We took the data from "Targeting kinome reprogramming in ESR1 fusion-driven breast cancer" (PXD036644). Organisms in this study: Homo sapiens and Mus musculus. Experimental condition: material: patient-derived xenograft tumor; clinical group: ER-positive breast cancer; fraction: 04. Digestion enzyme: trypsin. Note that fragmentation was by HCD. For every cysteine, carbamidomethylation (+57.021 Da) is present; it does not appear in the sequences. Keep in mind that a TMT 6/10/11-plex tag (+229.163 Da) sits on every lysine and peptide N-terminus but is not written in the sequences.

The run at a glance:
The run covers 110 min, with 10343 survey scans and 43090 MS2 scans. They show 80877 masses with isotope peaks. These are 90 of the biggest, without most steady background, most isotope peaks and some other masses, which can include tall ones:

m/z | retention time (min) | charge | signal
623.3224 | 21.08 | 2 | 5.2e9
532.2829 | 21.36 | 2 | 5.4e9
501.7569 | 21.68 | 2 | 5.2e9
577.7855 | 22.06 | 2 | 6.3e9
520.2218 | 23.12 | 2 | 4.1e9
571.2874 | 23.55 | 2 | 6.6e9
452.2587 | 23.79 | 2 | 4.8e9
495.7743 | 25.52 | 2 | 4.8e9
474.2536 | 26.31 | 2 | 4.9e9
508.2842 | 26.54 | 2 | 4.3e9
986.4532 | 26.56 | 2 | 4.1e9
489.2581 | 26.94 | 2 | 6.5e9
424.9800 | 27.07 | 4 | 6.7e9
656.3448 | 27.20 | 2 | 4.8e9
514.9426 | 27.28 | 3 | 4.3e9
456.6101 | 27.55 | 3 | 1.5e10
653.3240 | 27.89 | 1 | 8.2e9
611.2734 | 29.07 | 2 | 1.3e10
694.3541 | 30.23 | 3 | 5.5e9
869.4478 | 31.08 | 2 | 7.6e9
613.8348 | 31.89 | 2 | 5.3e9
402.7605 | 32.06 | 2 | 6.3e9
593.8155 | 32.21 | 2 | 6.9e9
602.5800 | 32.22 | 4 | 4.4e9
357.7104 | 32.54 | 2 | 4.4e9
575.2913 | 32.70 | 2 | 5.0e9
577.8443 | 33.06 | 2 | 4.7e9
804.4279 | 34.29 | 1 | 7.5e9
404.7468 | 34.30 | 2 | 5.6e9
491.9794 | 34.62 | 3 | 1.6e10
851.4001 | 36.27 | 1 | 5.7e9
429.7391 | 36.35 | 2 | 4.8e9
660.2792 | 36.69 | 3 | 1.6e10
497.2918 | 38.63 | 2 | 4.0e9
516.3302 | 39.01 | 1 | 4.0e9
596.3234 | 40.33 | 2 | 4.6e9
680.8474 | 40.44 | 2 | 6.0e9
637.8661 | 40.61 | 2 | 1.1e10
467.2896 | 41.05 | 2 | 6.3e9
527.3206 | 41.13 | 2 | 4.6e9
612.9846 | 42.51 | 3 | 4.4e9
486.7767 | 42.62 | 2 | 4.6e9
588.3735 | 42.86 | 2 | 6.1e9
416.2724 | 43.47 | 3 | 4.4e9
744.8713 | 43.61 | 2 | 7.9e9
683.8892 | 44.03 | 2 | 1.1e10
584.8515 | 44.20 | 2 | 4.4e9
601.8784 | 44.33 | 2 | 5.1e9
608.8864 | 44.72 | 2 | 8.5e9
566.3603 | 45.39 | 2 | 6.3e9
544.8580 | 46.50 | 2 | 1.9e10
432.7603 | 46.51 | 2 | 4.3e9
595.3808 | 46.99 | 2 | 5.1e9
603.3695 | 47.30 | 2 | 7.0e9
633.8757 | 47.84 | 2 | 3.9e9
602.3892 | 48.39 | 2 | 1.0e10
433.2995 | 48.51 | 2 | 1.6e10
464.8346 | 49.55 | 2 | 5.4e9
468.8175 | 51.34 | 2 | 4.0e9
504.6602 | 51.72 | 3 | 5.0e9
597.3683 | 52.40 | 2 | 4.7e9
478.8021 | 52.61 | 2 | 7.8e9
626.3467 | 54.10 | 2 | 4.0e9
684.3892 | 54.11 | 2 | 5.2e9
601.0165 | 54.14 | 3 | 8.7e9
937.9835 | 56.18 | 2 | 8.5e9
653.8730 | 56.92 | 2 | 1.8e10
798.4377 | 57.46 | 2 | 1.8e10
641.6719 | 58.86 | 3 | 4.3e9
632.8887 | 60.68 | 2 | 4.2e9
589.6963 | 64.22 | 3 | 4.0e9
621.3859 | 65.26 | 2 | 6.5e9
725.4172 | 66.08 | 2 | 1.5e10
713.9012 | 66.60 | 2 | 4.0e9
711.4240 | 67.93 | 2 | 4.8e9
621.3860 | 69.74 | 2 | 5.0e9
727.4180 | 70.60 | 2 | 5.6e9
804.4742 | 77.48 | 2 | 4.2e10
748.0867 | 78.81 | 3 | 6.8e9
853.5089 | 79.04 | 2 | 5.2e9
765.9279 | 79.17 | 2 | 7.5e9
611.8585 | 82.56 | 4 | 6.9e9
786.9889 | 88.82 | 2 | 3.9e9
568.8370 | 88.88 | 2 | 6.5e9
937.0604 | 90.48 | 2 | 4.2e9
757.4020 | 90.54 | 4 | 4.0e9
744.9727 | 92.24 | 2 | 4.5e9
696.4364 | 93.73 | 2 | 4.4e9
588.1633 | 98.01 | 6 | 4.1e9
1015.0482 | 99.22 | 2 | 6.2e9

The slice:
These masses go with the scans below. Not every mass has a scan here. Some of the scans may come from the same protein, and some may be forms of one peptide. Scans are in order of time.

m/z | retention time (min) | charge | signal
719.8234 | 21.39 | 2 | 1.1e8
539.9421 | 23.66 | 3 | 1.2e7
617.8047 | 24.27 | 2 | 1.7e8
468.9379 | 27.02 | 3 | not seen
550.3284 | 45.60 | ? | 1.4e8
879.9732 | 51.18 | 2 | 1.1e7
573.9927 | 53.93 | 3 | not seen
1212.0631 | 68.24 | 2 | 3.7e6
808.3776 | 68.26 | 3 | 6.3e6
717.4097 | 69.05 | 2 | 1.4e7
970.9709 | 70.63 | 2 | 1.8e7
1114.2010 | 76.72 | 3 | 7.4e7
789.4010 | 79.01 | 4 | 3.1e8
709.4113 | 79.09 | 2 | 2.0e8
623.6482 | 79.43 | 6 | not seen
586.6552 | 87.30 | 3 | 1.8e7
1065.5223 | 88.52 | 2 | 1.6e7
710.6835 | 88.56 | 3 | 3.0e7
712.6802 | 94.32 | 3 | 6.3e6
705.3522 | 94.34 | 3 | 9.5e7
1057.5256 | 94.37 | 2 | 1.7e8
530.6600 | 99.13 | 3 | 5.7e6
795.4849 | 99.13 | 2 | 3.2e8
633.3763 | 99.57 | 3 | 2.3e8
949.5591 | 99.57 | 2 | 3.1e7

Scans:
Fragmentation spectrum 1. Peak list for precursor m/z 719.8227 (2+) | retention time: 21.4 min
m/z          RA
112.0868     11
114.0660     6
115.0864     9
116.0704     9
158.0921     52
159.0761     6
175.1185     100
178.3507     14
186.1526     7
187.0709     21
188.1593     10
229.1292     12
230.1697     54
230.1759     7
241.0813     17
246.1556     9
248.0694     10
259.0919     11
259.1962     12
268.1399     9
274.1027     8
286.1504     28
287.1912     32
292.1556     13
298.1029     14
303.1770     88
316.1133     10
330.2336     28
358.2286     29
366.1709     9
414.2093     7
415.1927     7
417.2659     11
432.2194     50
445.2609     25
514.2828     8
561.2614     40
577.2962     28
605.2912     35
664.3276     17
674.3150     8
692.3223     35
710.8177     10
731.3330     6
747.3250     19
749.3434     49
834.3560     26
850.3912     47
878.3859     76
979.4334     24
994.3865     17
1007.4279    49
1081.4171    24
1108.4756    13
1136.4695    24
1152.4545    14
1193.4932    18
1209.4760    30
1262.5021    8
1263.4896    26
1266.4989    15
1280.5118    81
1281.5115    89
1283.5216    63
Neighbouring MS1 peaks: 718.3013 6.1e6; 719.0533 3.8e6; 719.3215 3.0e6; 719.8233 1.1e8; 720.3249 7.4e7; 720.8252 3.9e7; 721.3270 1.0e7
Putative peptide: GASCSGEEEGAR (99%)
Source protein: Rab11 family-interacting protein 5 (Rab11fip5, Q8R361, Mus musculus)
Annotation: 112.09 (immonium R-NH3), 158.09 (y1-NH3), 159.08 (internal AS), 175.12 (y1), 187.07 (internal GE), 229.13 (y2-NH3), 230.17 (tag ion), 241.08 (internal EE-H2O), 246.16 (y2), 248.07 (internal SC), 259.09 (internal EE), 259.20 (a1), 274.10 (internal SGE), 286.15 (y3-NH3), 287.19 (b1), 298.10 (internal GEE-H2O), 303.18 (y3), 316.11 (internal GEE), 330.23 (a2), 358.23 (b2), 414.21 (y4-H2O), 415.19 (y4-NH3), 417.27 (a3), 432.22 (y4), 445.26 (b3), 561.26 (y5), 577.30 (a4), 605.29 (b4), 664.33 (a5), 674.32 (b5-H2O), 692.32 (b5), 710.82 (prec-H2O++), 731.33 (b6-H2O), 747.33 (y7), 749.34 (b6), 834.36 (y8), 850.39 (a7), 878.39 (b7), 979.43 (a8), 994.39 (y9), 1007.43 (b8), 1081.42 (y10), 1108.48 (a9), 1136.47 (b9), 1152.45 (y11), 1193.49 (b10)

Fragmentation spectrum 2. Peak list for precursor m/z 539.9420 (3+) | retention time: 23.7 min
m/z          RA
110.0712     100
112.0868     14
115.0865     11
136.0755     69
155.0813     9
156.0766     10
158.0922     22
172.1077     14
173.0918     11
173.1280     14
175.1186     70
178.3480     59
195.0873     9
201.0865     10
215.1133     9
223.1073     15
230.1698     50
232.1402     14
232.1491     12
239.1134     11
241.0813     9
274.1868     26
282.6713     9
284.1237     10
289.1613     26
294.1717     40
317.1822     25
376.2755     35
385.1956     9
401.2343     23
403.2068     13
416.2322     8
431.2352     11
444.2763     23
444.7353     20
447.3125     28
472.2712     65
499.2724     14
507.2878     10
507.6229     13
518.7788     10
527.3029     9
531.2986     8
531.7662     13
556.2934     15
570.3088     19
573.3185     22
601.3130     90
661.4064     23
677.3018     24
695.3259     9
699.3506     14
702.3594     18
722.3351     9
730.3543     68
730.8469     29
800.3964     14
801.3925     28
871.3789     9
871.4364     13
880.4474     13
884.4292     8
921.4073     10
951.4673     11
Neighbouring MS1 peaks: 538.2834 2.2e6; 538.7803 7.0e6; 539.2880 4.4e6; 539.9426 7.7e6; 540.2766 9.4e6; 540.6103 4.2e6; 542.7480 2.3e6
Putative peptide: GGGAEEATEAGR[+14.0157]GGR (85%)
Source protein: Gamma-taxilin (TXLNG, Q9NUQ3, Homo sapiens)
Annotation: 112.09 (immonium R-NH3), 158.09 (y1-NH3), 175.12 (y1), 215.11 (y2-NH3), 230.17 (tag ion), 232.14 (y2), 289.16 (y3), 294.17 (y6++), 401.23 (b3), 444.28 (a4), 444.74 (y9++), 472.27 (b4), 499.27 (y5-NH3), 570.31 (y6-NH3), 573.32 (a5), 601.31 (b5), 699.35 (y7-NH3), 702.36 (a6), 730.35 (b6), 800.40 (y8-NH3), 801.39 (b7), 871.44 (y9-NH3), 884.43 (b8-H2O)

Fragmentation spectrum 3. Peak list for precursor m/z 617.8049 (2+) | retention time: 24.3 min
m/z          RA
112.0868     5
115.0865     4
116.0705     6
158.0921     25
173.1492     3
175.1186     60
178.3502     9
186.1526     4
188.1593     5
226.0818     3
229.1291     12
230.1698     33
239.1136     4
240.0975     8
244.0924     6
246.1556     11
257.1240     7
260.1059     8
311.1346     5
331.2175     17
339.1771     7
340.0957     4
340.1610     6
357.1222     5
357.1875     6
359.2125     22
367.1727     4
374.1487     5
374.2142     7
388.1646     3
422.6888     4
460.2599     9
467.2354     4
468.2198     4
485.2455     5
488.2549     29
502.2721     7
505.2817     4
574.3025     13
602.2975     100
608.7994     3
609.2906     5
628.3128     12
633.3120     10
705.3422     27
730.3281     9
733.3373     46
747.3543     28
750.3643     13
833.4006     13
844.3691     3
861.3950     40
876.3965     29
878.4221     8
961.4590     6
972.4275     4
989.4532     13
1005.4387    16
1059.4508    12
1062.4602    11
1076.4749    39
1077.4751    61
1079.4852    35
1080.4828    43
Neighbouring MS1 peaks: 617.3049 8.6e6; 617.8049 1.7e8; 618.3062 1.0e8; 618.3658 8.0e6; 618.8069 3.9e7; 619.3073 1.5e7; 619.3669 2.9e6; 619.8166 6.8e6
Putative peptide: EENMQQAR (99%)
Source protein: Gamma-taxilin (TXLNG, Q9NUQ3, Homo sapiens)
Annotation: 112.09 (immonium R-NH3), 158.09 (y1-NH3), 175.12 (y1), 226.08 (internal EN-H2O), 229.13 (y2-NH3), 230.17 (tag ion), 244.09 (internal EN), 246.16 (y2), 257.12 (internal QQ), 260.11 (internal MQ), 331.22 (a1), 357.19 (y3-NH3), 359.21 (b1), 374.15 (internal NMQ), 374.21 (y3), 388.16 (internal MQQ), 460.26 (a2), 485.25 (y4-NH3), 488.25 (b2), 502.27 (y4), 574.30 (a3), 602.30 (b3), 608.80 (prec-H2O++), 609.29 (prec-NH3++), 633.31 (y5), 705.34 (a4), 730.33 (y6-NH3), 733.34 (b4), 747.35 (y6), 833.40 (a5), 844.37 (b5-NH3), 861.40 (b5), 876.40 (y7), 961.46 (a6), 972.43 (b6-NH3), 989.45 (b6)

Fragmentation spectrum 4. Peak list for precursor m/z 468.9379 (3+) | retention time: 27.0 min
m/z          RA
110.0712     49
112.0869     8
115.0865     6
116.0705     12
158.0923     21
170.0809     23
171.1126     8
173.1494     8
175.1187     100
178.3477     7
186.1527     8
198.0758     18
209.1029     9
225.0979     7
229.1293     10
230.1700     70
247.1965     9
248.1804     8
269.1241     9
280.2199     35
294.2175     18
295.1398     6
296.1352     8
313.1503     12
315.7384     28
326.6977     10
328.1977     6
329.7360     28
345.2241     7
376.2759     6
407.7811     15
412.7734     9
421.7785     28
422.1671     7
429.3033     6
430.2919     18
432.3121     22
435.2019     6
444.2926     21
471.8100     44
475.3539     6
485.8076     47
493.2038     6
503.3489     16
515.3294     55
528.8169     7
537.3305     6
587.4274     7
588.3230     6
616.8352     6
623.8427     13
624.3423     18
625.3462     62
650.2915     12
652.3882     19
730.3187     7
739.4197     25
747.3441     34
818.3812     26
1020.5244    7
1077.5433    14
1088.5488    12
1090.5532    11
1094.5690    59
Putative peptide: KAPSQMER (99%)
Source protein: Protein S100-A9 (S100a9, P31725, Mus musculus)
Annotation: 112.09 (immonium R-NH3), 158.09 (y1-NH3), 175.12 (y1), 230.17 (tag ion), 294.22 (b1++), 295.14 (internal PSQ-H2O), 313.15 (internal PSQ), 329.74 (b2++), 412.77 (b4-H2O++), 421.78 (b4++), 435.20 (y3), 485.81 (b5++), 587.43 (b1), 650.29 (y5), 730.32 (y6-NH3), 747.34 (y6), 818.38 (y7)

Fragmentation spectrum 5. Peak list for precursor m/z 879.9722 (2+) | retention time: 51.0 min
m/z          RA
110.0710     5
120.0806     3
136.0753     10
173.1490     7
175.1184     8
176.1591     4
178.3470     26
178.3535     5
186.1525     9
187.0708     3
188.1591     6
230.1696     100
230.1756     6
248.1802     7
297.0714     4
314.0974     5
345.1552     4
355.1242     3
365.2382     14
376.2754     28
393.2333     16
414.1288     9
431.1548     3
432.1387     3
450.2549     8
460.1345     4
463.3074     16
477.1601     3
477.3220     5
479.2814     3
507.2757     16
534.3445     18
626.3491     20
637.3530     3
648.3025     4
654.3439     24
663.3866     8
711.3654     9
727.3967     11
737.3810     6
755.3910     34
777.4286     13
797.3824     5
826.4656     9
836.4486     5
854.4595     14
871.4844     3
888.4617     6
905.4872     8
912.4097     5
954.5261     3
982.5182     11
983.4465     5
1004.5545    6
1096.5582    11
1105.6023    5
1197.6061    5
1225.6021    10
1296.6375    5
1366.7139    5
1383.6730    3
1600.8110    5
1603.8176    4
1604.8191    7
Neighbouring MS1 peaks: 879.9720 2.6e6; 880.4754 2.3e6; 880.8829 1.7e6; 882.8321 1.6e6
Putative peptide: YGGFTVQNEASK (99%)
Source protein: Fibrinogen beta chain (Fgb, Q8K0E8, Mus musculus)
Annotation: 120.08 (immonium F), 136.08 (immonium Y), 230.17 (tag ion), 365.24 (a1), 376.28 (y1), 393.23 (b1), 450.25 (b2), 463.31 (y2), 479.28 (a3), 507.28 (b3), 534.34 (y3), 626.35 (a4), 654.34 (b4), 663.39 (y4), 727.40 (a5), 737.38 (b5-H2O), 755.39 (b5), 777.43 (y5), 826.47 (a6), 836.45 (b6-H2O), 854.46 (b6), 888.46 (y6-NH3), 905.49 (y6), 954.53 (a7), 982.52 (b7), 1004.55 (y7), 1096.56 (b8), 1105.60 (y8), 1197.61 (a9), 1225.60 (b9), 1296.64 (b10), 1366.71 (y11), 1383.67 (b11)

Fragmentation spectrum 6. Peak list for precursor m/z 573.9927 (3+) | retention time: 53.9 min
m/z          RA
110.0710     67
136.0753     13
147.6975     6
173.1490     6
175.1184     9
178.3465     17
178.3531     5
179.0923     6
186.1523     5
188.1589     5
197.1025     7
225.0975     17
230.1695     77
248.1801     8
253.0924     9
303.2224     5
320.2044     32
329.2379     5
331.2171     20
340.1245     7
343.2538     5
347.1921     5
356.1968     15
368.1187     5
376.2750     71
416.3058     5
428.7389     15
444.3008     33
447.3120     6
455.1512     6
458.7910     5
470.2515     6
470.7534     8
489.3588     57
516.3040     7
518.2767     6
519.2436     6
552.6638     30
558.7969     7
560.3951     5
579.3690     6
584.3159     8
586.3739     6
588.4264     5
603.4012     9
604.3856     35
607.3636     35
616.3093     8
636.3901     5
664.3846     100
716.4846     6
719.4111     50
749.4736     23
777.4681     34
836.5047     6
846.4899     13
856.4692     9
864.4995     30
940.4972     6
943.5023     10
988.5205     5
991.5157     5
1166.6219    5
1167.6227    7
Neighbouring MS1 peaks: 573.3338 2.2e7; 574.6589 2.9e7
Putative peptide: TLYGISHDDLK (99%)
Source protein: U5 small nuclear ribonucleoprotein 200 kDa helicase (SNRNP200, O75643, Homo sapiens)
Annotation: 110.07 (immonium H), 136.08 (immonium Y), 197.10 (internal SH-CO), 225.10 (internal SH), 230.17 (tag ion), 253.09 (internal HD), 303.22 (a1), 331.22 (b1), 340.12 (internal SHD), 368.12 (internal HDD), 376.28 (y1), 416.31 (a2), 428.74 (y5++), 444.30 (b2), 455.15 (internal SHDD), 489.36 (y2), 558.80 (b8++), 579.37 (a3), 586.37 (y3-H2O), 604.39 (y3), 607.36 (b3), 616.31 (b9++), 636.39 (a4), 664.38 (b4), 719.41 (y4), 749.47 (a5), 777.47 (b5), 836.50 (a6), 846.49 (b6-H2O), 856.47 (y5), 864.50 (b6), 943.50 (y6)

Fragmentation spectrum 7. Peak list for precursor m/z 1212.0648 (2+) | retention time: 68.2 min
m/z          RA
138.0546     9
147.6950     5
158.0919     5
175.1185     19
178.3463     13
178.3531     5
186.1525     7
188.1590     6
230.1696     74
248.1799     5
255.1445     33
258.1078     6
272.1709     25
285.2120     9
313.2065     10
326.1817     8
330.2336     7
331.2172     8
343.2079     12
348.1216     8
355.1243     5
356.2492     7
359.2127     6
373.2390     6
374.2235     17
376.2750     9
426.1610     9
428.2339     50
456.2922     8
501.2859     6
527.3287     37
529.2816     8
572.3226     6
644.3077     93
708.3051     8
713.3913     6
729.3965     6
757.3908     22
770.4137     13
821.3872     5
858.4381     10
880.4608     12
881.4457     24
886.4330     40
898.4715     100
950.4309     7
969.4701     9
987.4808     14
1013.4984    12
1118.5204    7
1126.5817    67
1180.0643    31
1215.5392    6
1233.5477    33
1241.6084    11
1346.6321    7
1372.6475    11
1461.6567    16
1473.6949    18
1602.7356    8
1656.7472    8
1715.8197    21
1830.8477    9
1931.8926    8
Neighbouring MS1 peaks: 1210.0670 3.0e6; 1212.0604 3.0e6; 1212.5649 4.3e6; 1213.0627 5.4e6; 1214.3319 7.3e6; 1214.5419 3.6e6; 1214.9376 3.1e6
Putative peptide: M[+15.9949]DTDLETMDLDQGGEALAPR (99%)
Source protein: U5 small nuclear ribonucleoprotein 200 kDa helicase (SNRNP200, O75643, Homo sapiens)
Annotation: 158.09 (y1-NH3), 175.12 (y1), 230.17 (tag ion), 255.14 (y2-NH3), 258.11 (internal GEA), 272.17 (y2), 326.18 (y3-NH3), 343.21 (y3), 348.12 (internal TMD), 428.23 (b2-CH4SO), 456.29 (y4), 527.33 (y5), 529.28 (b3-CH4SO), 644.31 (b4-CH4SO), 708.31 (b4), 713.39 (y7), 757.39 (b5-CH4SO), 770.41 (y8), 821.39 (b5), 880.46 (y9-H2O), 881.45 (y9-NH3), 886.43 (b6-CH4SO), 898.47 (y9), 950.43 (b6), 987.48 (b7-CH4SO), 1013.50 (y10), 1118.52 (b8-CH4SO), 1126.58 (y11), 1180.06 (prec-CH4SO++), 1233.55 (b9-CH4SO), 1241.61 (y12), 1346.63 (b10-CH4SO), 1372.65 (y13), 1461.66 (b11-CH4SO), 1473.69 (y14), 1602.74 (y15), 1715.82 (y16), 1830.85 (y17), 1931.89 (y18)

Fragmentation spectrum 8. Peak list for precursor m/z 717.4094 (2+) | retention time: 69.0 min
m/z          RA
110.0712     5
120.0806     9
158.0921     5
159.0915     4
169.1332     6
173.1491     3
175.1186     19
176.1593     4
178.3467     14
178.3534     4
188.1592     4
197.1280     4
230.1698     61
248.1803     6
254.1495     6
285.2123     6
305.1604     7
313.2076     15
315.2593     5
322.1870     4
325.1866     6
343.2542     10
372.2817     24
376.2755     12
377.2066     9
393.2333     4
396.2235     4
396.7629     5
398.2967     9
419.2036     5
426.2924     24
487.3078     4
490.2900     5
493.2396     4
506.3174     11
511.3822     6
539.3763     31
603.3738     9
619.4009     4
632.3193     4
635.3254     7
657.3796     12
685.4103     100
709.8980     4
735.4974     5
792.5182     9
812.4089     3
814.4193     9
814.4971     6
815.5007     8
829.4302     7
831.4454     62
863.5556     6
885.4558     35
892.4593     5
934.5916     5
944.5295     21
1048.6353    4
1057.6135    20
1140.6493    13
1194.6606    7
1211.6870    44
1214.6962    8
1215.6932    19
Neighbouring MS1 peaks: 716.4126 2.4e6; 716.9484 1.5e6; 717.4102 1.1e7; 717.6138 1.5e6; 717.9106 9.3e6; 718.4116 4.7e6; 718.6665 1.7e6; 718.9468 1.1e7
Putative peptide: M[+15.9949]ILPVGAANFR (99%)
Source protein: Alpha-enolase (ENO1, P06733, Homo sapiens)
Annotation: 120.08 (immonium F), 158.09 (y1-NH3), 175.12 (y1), 230.17 (tag ion), 254.15 (internal PVG), 305.16 (y2-NH3), 322.19 (y2), 325.19 (internal PVGA), 377.21 (b1), 396.22 (internal PVGAA), 419.20 (y3-NH3), 426.29 (b2-CH4SO), 490.29 (b2), 539.38 (b3-CH4SO), 603.37 (b3), 635.33 (y6), 685.41 (prec-CH4SO++), 735.50 (b5-CH4SO), 792.52 (b6-CH4SO), 814.42 (y8-NH3), 831.45 (y8), 863.56 (b7-CH4SO), 934.59 (b8-CH4SO), 944.53 (y9), 1048.64 (b9-CH4SO), 1057.61 (y10)

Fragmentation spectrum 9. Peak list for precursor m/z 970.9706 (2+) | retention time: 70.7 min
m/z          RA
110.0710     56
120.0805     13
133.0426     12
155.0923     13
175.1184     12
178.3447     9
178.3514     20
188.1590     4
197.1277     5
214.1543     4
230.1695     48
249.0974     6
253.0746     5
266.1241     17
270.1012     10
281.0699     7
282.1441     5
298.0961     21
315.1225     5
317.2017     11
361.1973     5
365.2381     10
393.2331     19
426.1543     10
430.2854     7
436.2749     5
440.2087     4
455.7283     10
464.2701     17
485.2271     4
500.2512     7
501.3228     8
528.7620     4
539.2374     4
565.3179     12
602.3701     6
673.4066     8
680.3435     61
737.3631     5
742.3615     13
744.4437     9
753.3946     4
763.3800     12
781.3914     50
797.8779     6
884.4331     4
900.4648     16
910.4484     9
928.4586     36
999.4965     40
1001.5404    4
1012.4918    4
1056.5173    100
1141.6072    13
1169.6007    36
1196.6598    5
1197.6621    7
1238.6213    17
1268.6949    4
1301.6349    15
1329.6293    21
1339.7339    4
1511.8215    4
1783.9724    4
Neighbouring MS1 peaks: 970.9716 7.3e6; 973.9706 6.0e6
Putative peptide: YATDTFAGLCHQLTN (99%)
Source protein: COP9 signalosome complex subunit 3 (COPS3, Q9UNS2, Homo sapiens)
Annotation: 110.07 (immonium H), 120.08 (immonium F), 133.04 (immonium C(cam)), 230.17 (tag ion), 266.12 (internal HQ), 270.10 (internal CH-CO), 298.10 (internal CH), 365.24 (a1), 393.23 (b1), 426.15 (internal CHQ), 436.27 (a2), 464.27 (b2), 539.24 (internal LCHQ), 565.32 (b3), 680.34 (b4), 753.39 (a5), 763.38 (b5-H2O), 781.39 (b5), 797.88 (b12++), 900.46 (a6), 910.45 (b6-H2O), 928.46 (b6), 999.50 (b7), 1056.52 (b8), 1141.61 (a9), 1169.60 (b9), 1301.63 (a10), 1329.63 (b10)

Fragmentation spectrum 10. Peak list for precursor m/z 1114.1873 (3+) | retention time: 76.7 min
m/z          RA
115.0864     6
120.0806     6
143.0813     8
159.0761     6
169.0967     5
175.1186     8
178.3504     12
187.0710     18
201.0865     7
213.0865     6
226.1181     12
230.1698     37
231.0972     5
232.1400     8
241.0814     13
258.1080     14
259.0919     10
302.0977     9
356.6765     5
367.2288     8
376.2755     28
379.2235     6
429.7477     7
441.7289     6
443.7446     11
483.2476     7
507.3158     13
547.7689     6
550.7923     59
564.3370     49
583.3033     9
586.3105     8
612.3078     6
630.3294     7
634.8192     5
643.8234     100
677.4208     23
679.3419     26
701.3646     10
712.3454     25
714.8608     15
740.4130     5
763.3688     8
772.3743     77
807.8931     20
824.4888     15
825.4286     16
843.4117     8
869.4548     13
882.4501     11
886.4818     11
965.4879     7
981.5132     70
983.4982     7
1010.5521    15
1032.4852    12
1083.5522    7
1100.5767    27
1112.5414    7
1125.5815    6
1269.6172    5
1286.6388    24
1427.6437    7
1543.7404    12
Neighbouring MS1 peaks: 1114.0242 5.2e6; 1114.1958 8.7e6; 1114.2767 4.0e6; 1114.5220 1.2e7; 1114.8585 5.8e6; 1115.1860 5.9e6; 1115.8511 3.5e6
Putative peptide: HSEELGTEEGEVEEMDTLDPQTGLFYR (90%)
Source protein: BRCA2-interacting transcriptional repressor EMSY (EMSY, Q7Z589, Homo sapiens)
Annotation: 120.08 (immonium F), 175.12 (y1), 230.17 (tag ion), 356.68 (b4++), 367.23 (b1), 441.73 (b6++), 483.25 (b7-H2O++), 547.77 (b8-H2O++), 583.30 (b3), 712.35 (b4), 825.43 (b5), 882.45 (b6), 965.49 (b7-H2O), 981.51 (y8), 983.50 (b7), 1112.54 (b8), 1427.64 (b11)
Looks chimeric with: LREEEVDADAADAAAAEEEDGEFLGMK/3 at m/z 1113.87, with 376.28 (y1), 507.32 (y2), 564.34 (y3), 677.42 (y4), 824.49 (y5), 886.48 (b5), 1010.55 (y7), 1100.58 (b7), 1125.58 (y8), 1286.64 (b9), 1543.74 (b12)

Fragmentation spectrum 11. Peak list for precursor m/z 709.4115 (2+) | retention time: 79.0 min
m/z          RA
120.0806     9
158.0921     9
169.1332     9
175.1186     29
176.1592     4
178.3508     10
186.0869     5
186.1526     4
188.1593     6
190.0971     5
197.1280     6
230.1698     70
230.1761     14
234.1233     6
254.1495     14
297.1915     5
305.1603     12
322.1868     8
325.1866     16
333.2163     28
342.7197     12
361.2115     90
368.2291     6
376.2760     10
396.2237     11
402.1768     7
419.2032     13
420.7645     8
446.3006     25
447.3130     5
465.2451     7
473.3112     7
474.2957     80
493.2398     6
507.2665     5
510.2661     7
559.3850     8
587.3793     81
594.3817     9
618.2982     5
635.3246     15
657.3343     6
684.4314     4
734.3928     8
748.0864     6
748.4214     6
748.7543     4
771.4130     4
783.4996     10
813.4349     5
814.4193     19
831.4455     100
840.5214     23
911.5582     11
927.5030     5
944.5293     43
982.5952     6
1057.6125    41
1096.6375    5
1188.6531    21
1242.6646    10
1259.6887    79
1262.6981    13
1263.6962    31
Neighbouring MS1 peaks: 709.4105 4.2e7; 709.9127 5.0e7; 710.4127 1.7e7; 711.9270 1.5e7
Relative to scan 8, this peptide measures about 16.00 Da lighter. Shared peaks include that scan's y1, y2, y6, y8, y9 and y10. Moved by the same mass: scan 8's b1 to 361.21, b2 to 474.30, b3 to 587.38.
Putative peptide: MILPVGAANFR (99%)
Source protein: Alpha-enolase (ENO1, P06733, Homo sapiens)
Annotation: 120.08 (immonium F), 158.09 (y1-NH3), 169.13 (internal PV-CO), 175.12 (y1), 186.09 (internal AN), 197.13 (internal PV), 230.17 (tag ion), 254.15 (internal PVG), 305.16 (y2-NH3), 322.19 (y2), 325.19 (internal PVGA), 333.22 (a1), 361.21 (b1), 396.22 (internal PVGAA), 419.20 (y3-NH3), 446.30 (a2), 474.30 (b2), 507.27 (y4), 510.27 (internal PVGAAN), 559.39 (a3), 587.38 (b3), 618.30 (y6-NH3), 635.32 (y6), 684.43 (b4), 734.39 (y7), 783.50 (b5), 814.42 (y8-NH3), 831.45 (y8), 840.52 (b6), 911.56 (b7), 927.50 (y9-NH3), 944.53 (y9), 982.60 (b8), 1057.61 (y10), 1096.64 (b9)

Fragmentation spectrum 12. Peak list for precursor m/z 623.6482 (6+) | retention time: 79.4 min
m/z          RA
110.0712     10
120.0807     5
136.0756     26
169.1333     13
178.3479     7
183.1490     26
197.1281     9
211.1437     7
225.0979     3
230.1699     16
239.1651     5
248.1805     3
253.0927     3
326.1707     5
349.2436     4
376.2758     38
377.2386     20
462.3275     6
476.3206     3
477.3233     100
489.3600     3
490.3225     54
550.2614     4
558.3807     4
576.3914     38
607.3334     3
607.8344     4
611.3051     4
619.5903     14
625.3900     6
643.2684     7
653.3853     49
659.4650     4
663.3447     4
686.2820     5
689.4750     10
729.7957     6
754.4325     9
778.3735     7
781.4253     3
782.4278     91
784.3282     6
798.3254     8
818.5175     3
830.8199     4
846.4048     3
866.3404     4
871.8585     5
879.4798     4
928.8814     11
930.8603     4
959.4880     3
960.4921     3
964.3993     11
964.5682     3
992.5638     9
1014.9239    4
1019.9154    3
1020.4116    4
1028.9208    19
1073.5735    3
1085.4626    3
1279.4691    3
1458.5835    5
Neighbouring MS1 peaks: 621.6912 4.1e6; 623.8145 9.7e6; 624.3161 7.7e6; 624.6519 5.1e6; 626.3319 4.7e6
Putative peptide: FLYEPLPVESHLDHCMHDHFNAEIVTK (90%)
Source protein: U5 small nuclear ribonucleoprotein 200 kDa helicase (SNRNP200, O75643, Homo sapiens)
Annotation: 110.07 (immonium H), 120.08 (immonium F), 136.08 (immonium Y), 169.13 (internal PV-CO), 183.15 (internal PL-CO), 197.13 (internal PV), 211.14 (internal PL), 225.10 (internal SH), 230.17 (tag ion), 239.17 (y2++), 253.09 (internal DH), 326.17 (internal PVE), 349.24 (a1), 376.28 (y1), 377.24 (b1), 462.33 (a2), 477.32 (y2), 490.32 (b2), 550.26 (internal PVESH), 558.38 (y3-H2O), 576.39 (y3), 625.39 (a3), 653.39 (b3), 663.34 (internal PVESHL), 689.48 (y4), 754.43 (a4), 778.37 (y17+++), 782.43 (b4), 818.52 (y5), 879.48 (b5), 964.57 (a6), 992.56 (b6)

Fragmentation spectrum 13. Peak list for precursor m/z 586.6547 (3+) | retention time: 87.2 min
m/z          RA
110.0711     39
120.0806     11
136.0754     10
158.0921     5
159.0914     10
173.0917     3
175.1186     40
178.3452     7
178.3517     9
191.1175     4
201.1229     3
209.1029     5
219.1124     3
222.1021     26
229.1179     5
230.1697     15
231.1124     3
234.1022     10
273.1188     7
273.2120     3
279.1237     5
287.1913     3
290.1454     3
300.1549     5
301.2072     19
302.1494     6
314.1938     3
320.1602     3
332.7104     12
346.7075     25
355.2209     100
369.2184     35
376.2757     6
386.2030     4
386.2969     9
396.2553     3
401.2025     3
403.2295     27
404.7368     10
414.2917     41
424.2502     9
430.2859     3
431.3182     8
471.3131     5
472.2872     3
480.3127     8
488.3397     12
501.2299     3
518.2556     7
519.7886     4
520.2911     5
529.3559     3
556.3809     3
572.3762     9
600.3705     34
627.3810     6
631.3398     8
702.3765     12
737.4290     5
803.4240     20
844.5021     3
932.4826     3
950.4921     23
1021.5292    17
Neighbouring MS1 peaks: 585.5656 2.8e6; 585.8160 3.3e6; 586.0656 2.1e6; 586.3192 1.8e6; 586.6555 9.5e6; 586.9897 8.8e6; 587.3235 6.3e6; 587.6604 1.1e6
Putative peptide: AIWHAFTALDLDR (99%)
Source protein: Switch-associated protein 70 (Swap70, Q6A028, Mus musculus)
Annotation: 110.07 (immonium H), 120.08 (immonium F), 158.09 (y1-NH3), 159.09 (immonium W), 173.09 (internal TA), 175.12 (y1), 191.12 (internal AF-CO), 201.12 (internal LD-CO), 209.10 (internal HA), 219.11 (internal AF), 229.12 (internal LD), 230.17 (tag ion), 273.12 (y2-NH3), 273.21 (a1), 290.15 (y2), 300.15 (internal ALD), 301.21 (b1), 302.15 (internal AFT-H2O), 320.16 (internal AFT), 369.22 (b4++), 386.20 (y3-NH3), 386.30 (a2), 401.20 (internal TALD), 403.23 (y3), 404.74 (b5++), 414.29 (b2), 501.23 (y4-NH3), 518.26 (y4), 519.79 (b7-H2O++), 520.29 (b7-H2O++ iso1), 572.38 (a3), 600.37 (b3), 631.34 (y5), 702.38 (y6), 737.43 (b4), 803.42 (y7), 932.48 (y8-H2O), 950.49 (y8), 1021.53 (y9)

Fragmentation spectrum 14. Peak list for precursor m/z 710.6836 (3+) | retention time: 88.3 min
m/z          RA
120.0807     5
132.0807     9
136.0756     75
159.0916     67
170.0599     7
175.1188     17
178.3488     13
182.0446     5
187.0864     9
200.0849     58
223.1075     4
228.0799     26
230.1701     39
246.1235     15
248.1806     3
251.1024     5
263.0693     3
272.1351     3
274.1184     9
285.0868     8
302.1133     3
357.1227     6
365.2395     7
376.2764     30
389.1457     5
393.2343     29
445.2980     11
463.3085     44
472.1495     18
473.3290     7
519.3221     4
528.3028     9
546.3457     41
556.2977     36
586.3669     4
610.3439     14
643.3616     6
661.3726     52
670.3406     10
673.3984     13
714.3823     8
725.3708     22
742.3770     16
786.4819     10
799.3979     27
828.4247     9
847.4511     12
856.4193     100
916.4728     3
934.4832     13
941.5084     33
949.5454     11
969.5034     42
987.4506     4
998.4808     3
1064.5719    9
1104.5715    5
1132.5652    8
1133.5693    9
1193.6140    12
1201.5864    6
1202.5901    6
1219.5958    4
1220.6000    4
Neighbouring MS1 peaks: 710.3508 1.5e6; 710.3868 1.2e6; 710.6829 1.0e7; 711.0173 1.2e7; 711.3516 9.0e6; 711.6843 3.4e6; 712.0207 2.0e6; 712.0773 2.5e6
Putative peptide: YYWGGLYSWDM[+15.9949]SK (99%)
Source protein: Fibrinogen beta chain (Fgb, Q8K0E8, Mus musculus)
Annotation: 136.08 (immonium Y), 159.09 (immonium W), 223.11 (internal YS-CO), 230.17 (tag ion), 246.12 (internal SW-CO), 251.10 (internal YS), 263.07 (internal DM[+15.9949]), 274.12 (internal SW), 302.11 (internal WD), 365.24 (a1), 376.28 (y1), 389.15 (internal SWD), 393.23 (b1), 445.30 (y2-H2O), 463.31 (y2), 528.30 (a2), 546.35 (y3-CH4SO), 556.30 (b2), 610.34 (y3), 661.37 (y4-CH4SO), 714.38 (a3), 725.37 (y4), 742.38 (b3), 799.40 (b4), 828.42 (a5), 847.45 (y5-CH4SO), 856.42 (b5), 934.48 (y6-CH4SO), 941.51 (a6), 969.50 (b6), 998.48 (y6), 1104.57 (a7), 1132.57 (b7), 1133.57 (b7 iso1), 1201.59 (b8-H2O), 1202.59 (b8-H2O iso1), 1219.60 (b8), 1220.60 (b8 iso1)

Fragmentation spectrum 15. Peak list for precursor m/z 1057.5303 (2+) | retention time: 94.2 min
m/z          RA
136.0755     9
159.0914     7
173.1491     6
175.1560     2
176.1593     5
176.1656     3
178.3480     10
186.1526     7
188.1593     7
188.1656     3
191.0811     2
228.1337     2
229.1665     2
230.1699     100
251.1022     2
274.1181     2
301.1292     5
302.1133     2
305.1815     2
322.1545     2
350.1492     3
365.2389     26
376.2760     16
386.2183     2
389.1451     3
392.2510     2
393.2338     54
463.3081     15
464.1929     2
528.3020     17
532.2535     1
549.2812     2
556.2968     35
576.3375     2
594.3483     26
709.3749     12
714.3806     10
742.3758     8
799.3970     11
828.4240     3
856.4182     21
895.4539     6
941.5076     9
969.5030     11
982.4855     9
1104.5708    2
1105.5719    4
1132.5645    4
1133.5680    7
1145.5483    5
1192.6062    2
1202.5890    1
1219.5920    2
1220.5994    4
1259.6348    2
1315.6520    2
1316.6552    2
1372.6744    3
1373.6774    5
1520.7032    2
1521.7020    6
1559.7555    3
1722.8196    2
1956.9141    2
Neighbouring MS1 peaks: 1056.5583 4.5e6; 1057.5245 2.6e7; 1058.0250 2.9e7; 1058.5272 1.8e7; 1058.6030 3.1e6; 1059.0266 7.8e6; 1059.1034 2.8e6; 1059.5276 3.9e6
Against scan 14, this peptide measures about 15.98 Da lighter. The peaks in common include scan 14's b3, b4, b5, b6, b7, b8, y1 and y2. Moved by the same mass: that scan's y3 to 594.35, y4 to 709.37, y6 to 982.49.
Putative peptide: YYWGGLYSWDMSK (90%)
Source protein: Fibrinogen beta chain (Fgb, Q8K0E8, Mus musculus)
Annotation: 136.08 (immonium Y), 159.09 (immonium W), 228.13 (internal GGL), 230.17 (tag ion), 251.10 (internal YS), 274.12 (internal SW), 301.13 (internal WGG), 302.11 (internal WD), 322.15 (internal YW-CO), 350.15 (internal YW), 365.24 (a1), 376.28 (y1), 389.15 (internal SWD), 393.23 (b1), 463.31 (y2), 464.19 (internal YWGG), 528.30 (a2), 556.30 (b2), 576.34 (y3-H2O), 594.35 (y3), 709.37 (y4), 714.38 (a3), 742.38 (b3), 799.40 (b4), 828.42 (a5), 856.42 (b5), 895.45 (y5), 941.51 (a6), 969.50 (b6), 982.49 (y6), 1104.57 (a7), 1132.56 (b7), 1145.55 (y7), 1219.59 (b8), 1315.65 (y9), 1316.66 (y9 iso1), 1372.67 (y10), 1373.68 (y10 iso1), 1520.70 (b10)

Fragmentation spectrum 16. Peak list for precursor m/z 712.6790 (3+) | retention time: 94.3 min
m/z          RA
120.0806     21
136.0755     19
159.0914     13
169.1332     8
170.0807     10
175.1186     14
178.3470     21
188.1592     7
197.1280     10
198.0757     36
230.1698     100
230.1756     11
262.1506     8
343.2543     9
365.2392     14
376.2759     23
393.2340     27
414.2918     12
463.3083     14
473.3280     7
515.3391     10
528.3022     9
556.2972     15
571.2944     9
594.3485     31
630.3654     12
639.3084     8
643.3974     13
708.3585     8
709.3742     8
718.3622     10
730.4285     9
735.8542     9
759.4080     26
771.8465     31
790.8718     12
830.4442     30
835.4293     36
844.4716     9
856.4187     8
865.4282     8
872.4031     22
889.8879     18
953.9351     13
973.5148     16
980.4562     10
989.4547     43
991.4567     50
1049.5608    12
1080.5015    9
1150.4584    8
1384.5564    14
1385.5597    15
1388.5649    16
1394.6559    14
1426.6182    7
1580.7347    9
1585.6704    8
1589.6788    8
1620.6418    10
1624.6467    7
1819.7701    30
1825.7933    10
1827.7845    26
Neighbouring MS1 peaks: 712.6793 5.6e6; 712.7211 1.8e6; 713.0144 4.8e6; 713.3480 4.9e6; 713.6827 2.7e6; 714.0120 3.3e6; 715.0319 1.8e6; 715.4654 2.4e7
Compared with scan 15, this peptide measures about 21.97 Da heavier. Recurring here: that scan's b1, b2, b5, y1, y2 and y3. Moved by the same mass: scan 15's y10 to 1394.66.
Putative peptide: YYWGGLYSWDMSK plus a sodium ion in place of a proton (+21.982 Da), site not determined (90%)
Source protein: Fibrinogen beta chain (Fgb, Q8K0E8, Mus musculus)
Annotation: 136.08 (immonium Y), 159.09 (immonium W), 230.17 (tag ion), 365.24 (a1), 376.28 (y1), 393.23 (b1), 463.31 (y2), 528.30 (a2), 556.30 (b2), 594.35 (y3), 790.87 (y11++), 856.42 (b5), 872.40 (y12++), 1394.66 (y10), 1580.73 (y11)

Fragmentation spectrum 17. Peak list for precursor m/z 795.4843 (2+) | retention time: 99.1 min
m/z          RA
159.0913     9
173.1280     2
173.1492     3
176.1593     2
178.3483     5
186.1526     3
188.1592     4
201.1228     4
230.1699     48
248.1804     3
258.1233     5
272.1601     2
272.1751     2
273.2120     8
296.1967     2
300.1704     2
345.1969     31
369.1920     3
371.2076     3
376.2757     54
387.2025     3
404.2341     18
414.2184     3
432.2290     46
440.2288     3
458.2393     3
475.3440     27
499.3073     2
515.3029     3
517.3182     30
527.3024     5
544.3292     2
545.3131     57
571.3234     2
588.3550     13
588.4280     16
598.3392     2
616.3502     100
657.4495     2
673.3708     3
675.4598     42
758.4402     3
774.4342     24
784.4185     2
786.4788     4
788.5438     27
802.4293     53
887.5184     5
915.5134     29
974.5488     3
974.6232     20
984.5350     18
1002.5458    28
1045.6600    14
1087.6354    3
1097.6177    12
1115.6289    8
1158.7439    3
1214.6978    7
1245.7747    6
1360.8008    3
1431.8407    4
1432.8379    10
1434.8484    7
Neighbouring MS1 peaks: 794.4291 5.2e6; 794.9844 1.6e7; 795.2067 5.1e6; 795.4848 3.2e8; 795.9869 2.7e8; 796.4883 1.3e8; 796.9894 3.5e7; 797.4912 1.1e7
Putative peptide: DSLAWLSLVK (99%)
Source protein: Deoxyribose-phosphate aldolase (DERA, Q9Y315, Homo sapiens)
Annotation: 159.09 (immonium W), 173.13 (internal SL-CO), 201.12 (internal SL), 230.17 (tag ion), 258.12 (internal AW), 272.16 (internal SLA), 272.18 (internal WL-CO), 300.17 (internal WL), 345.20 (b1), 369.19 (internal WLS-H2O), 371.21 (internal LAW), 376.28 (y1), 387.20 (internal WLS), 404.23 (a2), 414.22 (b2-H2O), 432.23 (b2), 458.24 (internal SLAW), 475.34 (y2), 517.32 (a3), 527.30 (b3-H2O), 545.31 (b3), 588.36 (a4), 588.43 (y3), 598.34 (b4-H2O), 616.35 (b4), 657.45 (y4-H2O), 675.46 (y4), 774.43 (a5), 784.42 (b5-H2O), 786.48 (prec-H2O++), 788.54 (y5), 802.43 (b5), 887.52 (a6), 915.51 (b6), 974.55 (a7), 974.62 (y6), 984.54 (b7-H2O), 1002.55 (b7), 1045.66 (y7), 1087.64 (a8), 1097.62 (b8-H2O), 1115.63 (b8), 1158.74 (y8), 1214.70 (b9), 1245.77 (y9)

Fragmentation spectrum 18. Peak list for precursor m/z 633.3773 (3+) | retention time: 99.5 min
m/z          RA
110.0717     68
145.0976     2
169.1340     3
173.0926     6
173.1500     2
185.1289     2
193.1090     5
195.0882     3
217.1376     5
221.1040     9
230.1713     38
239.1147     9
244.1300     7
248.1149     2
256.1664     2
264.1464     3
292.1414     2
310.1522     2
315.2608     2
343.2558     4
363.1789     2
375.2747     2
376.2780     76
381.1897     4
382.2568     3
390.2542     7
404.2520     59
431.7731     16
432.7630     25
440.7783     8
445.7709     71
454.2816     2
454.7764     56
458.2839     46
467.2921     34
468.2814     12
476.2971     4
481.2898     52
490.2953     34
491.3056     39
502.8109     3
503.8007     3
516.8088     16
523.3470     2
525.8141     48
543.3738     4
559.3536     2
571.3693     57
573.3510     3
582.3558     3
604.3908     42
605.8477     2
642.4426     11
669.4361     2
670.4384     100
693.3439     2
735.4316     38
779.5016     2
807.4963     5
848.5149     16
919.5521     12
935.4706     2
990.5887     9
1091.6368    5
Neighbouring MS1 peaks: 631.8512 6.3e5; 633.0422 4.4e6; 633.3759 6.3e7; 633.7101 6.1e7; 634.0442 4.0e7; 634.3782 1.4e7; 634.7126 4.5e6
Putative peptide: LDLVHTAALMLDK (99%)
Source protein: U5 small nuclear ribonucleoprotein 200 kDa helicase (SNRNP200, O75643, Homo sapiens)
Annotation: 110.07 (immonium H), 145.10 (internal TA-CO), 173.09 (internal TA), 185.13 (internal AL), 221.10 (internal HT-H2O), 230.17 (tag ion), 239.11 (internal HT), 244.13 (internal TAA), 256.17 (internal AAL), 292.14 (internal HTA-H2O), 310.15 (internal HTA), 315.26 (a1), 343.26 (b1), 376.28 (y1), 381.19 (internal HTAA), 404.25 (b5++), 445.77 (b6-H2O++), 454.78 (b6++), 458.28 (b2), 481.29 (b7-H2O++), 490.30 (b7++), 491.31 (y2), 516.81 (b8-H2O++), 525.81 (b8++), 543.37 (a3), 571.37 (b3), 573.35 (b9-H2O++), 582.36 (b9++), 604.39 (y3), 605.85 (y9-H2O++), 642.44 (a4), 670.44 (b4), 735.43 (y4), 779.50 (a5), 807.50 (b5), 848.51 (y5), 919.55 (y6), 990.59 (y7), 1091.64 (y8)

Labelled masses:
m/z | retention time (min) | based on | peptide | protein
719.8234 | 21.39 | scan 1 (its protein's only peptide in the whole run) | GASCSGEEEGAR | Rab11fip5 (rests on one peptide)
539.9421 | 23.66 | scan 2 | GGGAEEATEAGR[+14.0157]GGR | TXLNG
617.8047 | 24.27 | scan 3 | EENMQQAR | TXLNG
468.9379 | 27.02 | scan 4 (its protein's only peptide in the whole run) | KAPSQMER | S100a9 (rests on one peptide)
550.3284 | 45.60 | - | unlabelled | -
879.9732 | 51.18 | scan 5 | YGGFTVQNEASK | Fgb
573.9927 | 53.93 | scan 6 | TLYGISHDDLK | SNRNP200
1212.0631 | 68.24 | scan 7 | M[+15.9949]DTDLETMDLDQGGEALAPR | SNRNP200
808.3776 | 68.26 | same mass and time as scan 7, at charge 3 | M[+15.9949]DTDLETMDLDQGGEALAPR | SNRNP200
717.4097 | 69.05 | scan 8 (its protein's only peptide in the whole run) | M[+15.9949]ILPVGAANFR | ENO1 (rests on one peptide)
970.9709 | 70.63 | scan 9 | YATDTFAGLCHQLTN | COPS3
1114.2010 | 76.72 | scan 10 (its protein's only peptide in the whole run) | HSEELGTEEGEVEEMDTLDPQTGLFYR | EMSY (rests on one peptide)
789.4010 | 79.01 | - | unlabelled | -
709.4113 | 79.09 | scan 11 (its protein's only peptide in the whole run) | MILPVGAANFR | ENO1 (rests on one peptide)
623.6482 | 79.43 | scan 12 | FLYEPLPVESHLDHCMHDHFNAEIVTK | SNRNP200
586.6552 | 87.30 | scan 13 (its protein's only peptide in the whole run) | AIWHAFTALDLDR | Swap70 (rests on one peptide)
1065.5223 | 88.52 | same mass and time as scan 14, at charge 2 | YYWGGLYSWDM[+15.9949]SK | Fgb
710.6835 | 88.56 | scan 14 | YYWGGLYSWDM[+15.9949]SK | Fgb
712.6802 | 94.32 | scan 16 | YYWGGLYSWDMSK with a sodium ion in place of a proton (+21.982 Da) (unlocalised) | Fgb
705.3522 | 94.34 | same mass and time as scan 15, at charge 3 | YYWGGLYSWDMSK | Fgb
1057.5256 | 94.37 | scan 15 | YYWGGLYSWDMSK | Fgb
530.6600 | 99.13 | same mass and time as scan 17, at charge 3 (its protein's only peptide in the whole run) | DSLAWLSLVK | DERA (rests on one peptide)
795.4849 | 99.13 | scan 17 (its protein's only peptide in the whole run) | DSLAWLSLVK | DERA (rests on one peptide)
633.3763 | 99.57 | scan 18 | LDLVHTAALMLDK | SNRNP200
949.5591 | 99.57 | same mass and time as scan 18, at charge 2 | LDLVHTAALMLDK | SNRNP200

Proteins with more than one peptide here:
- Scans 2 and 3: 2 peptides of Gamma-taxilin (TXLNG, Q9NUQ3, Homo sapiens). These scans cover residues 13-27 and 224-231 of its 528 residues.
- Scans 5, 14, 15 and 16: 2 peptides of Fibrinogen beta chain (Fgb, Q8K0E8, Mus musculus). These scans cover residues 346-357 and 436-448 of its 481 residues.
- Scans 6, 7, 12 and 18: 4 peptides of U5 small nuclear ribonucleoprotein 200 kDa helicase (SNRNP200, O75643, Homo sapiens). These scans cover residues 387-406, 934-944, 954-966 and 1717-1743 of its 2136 residues.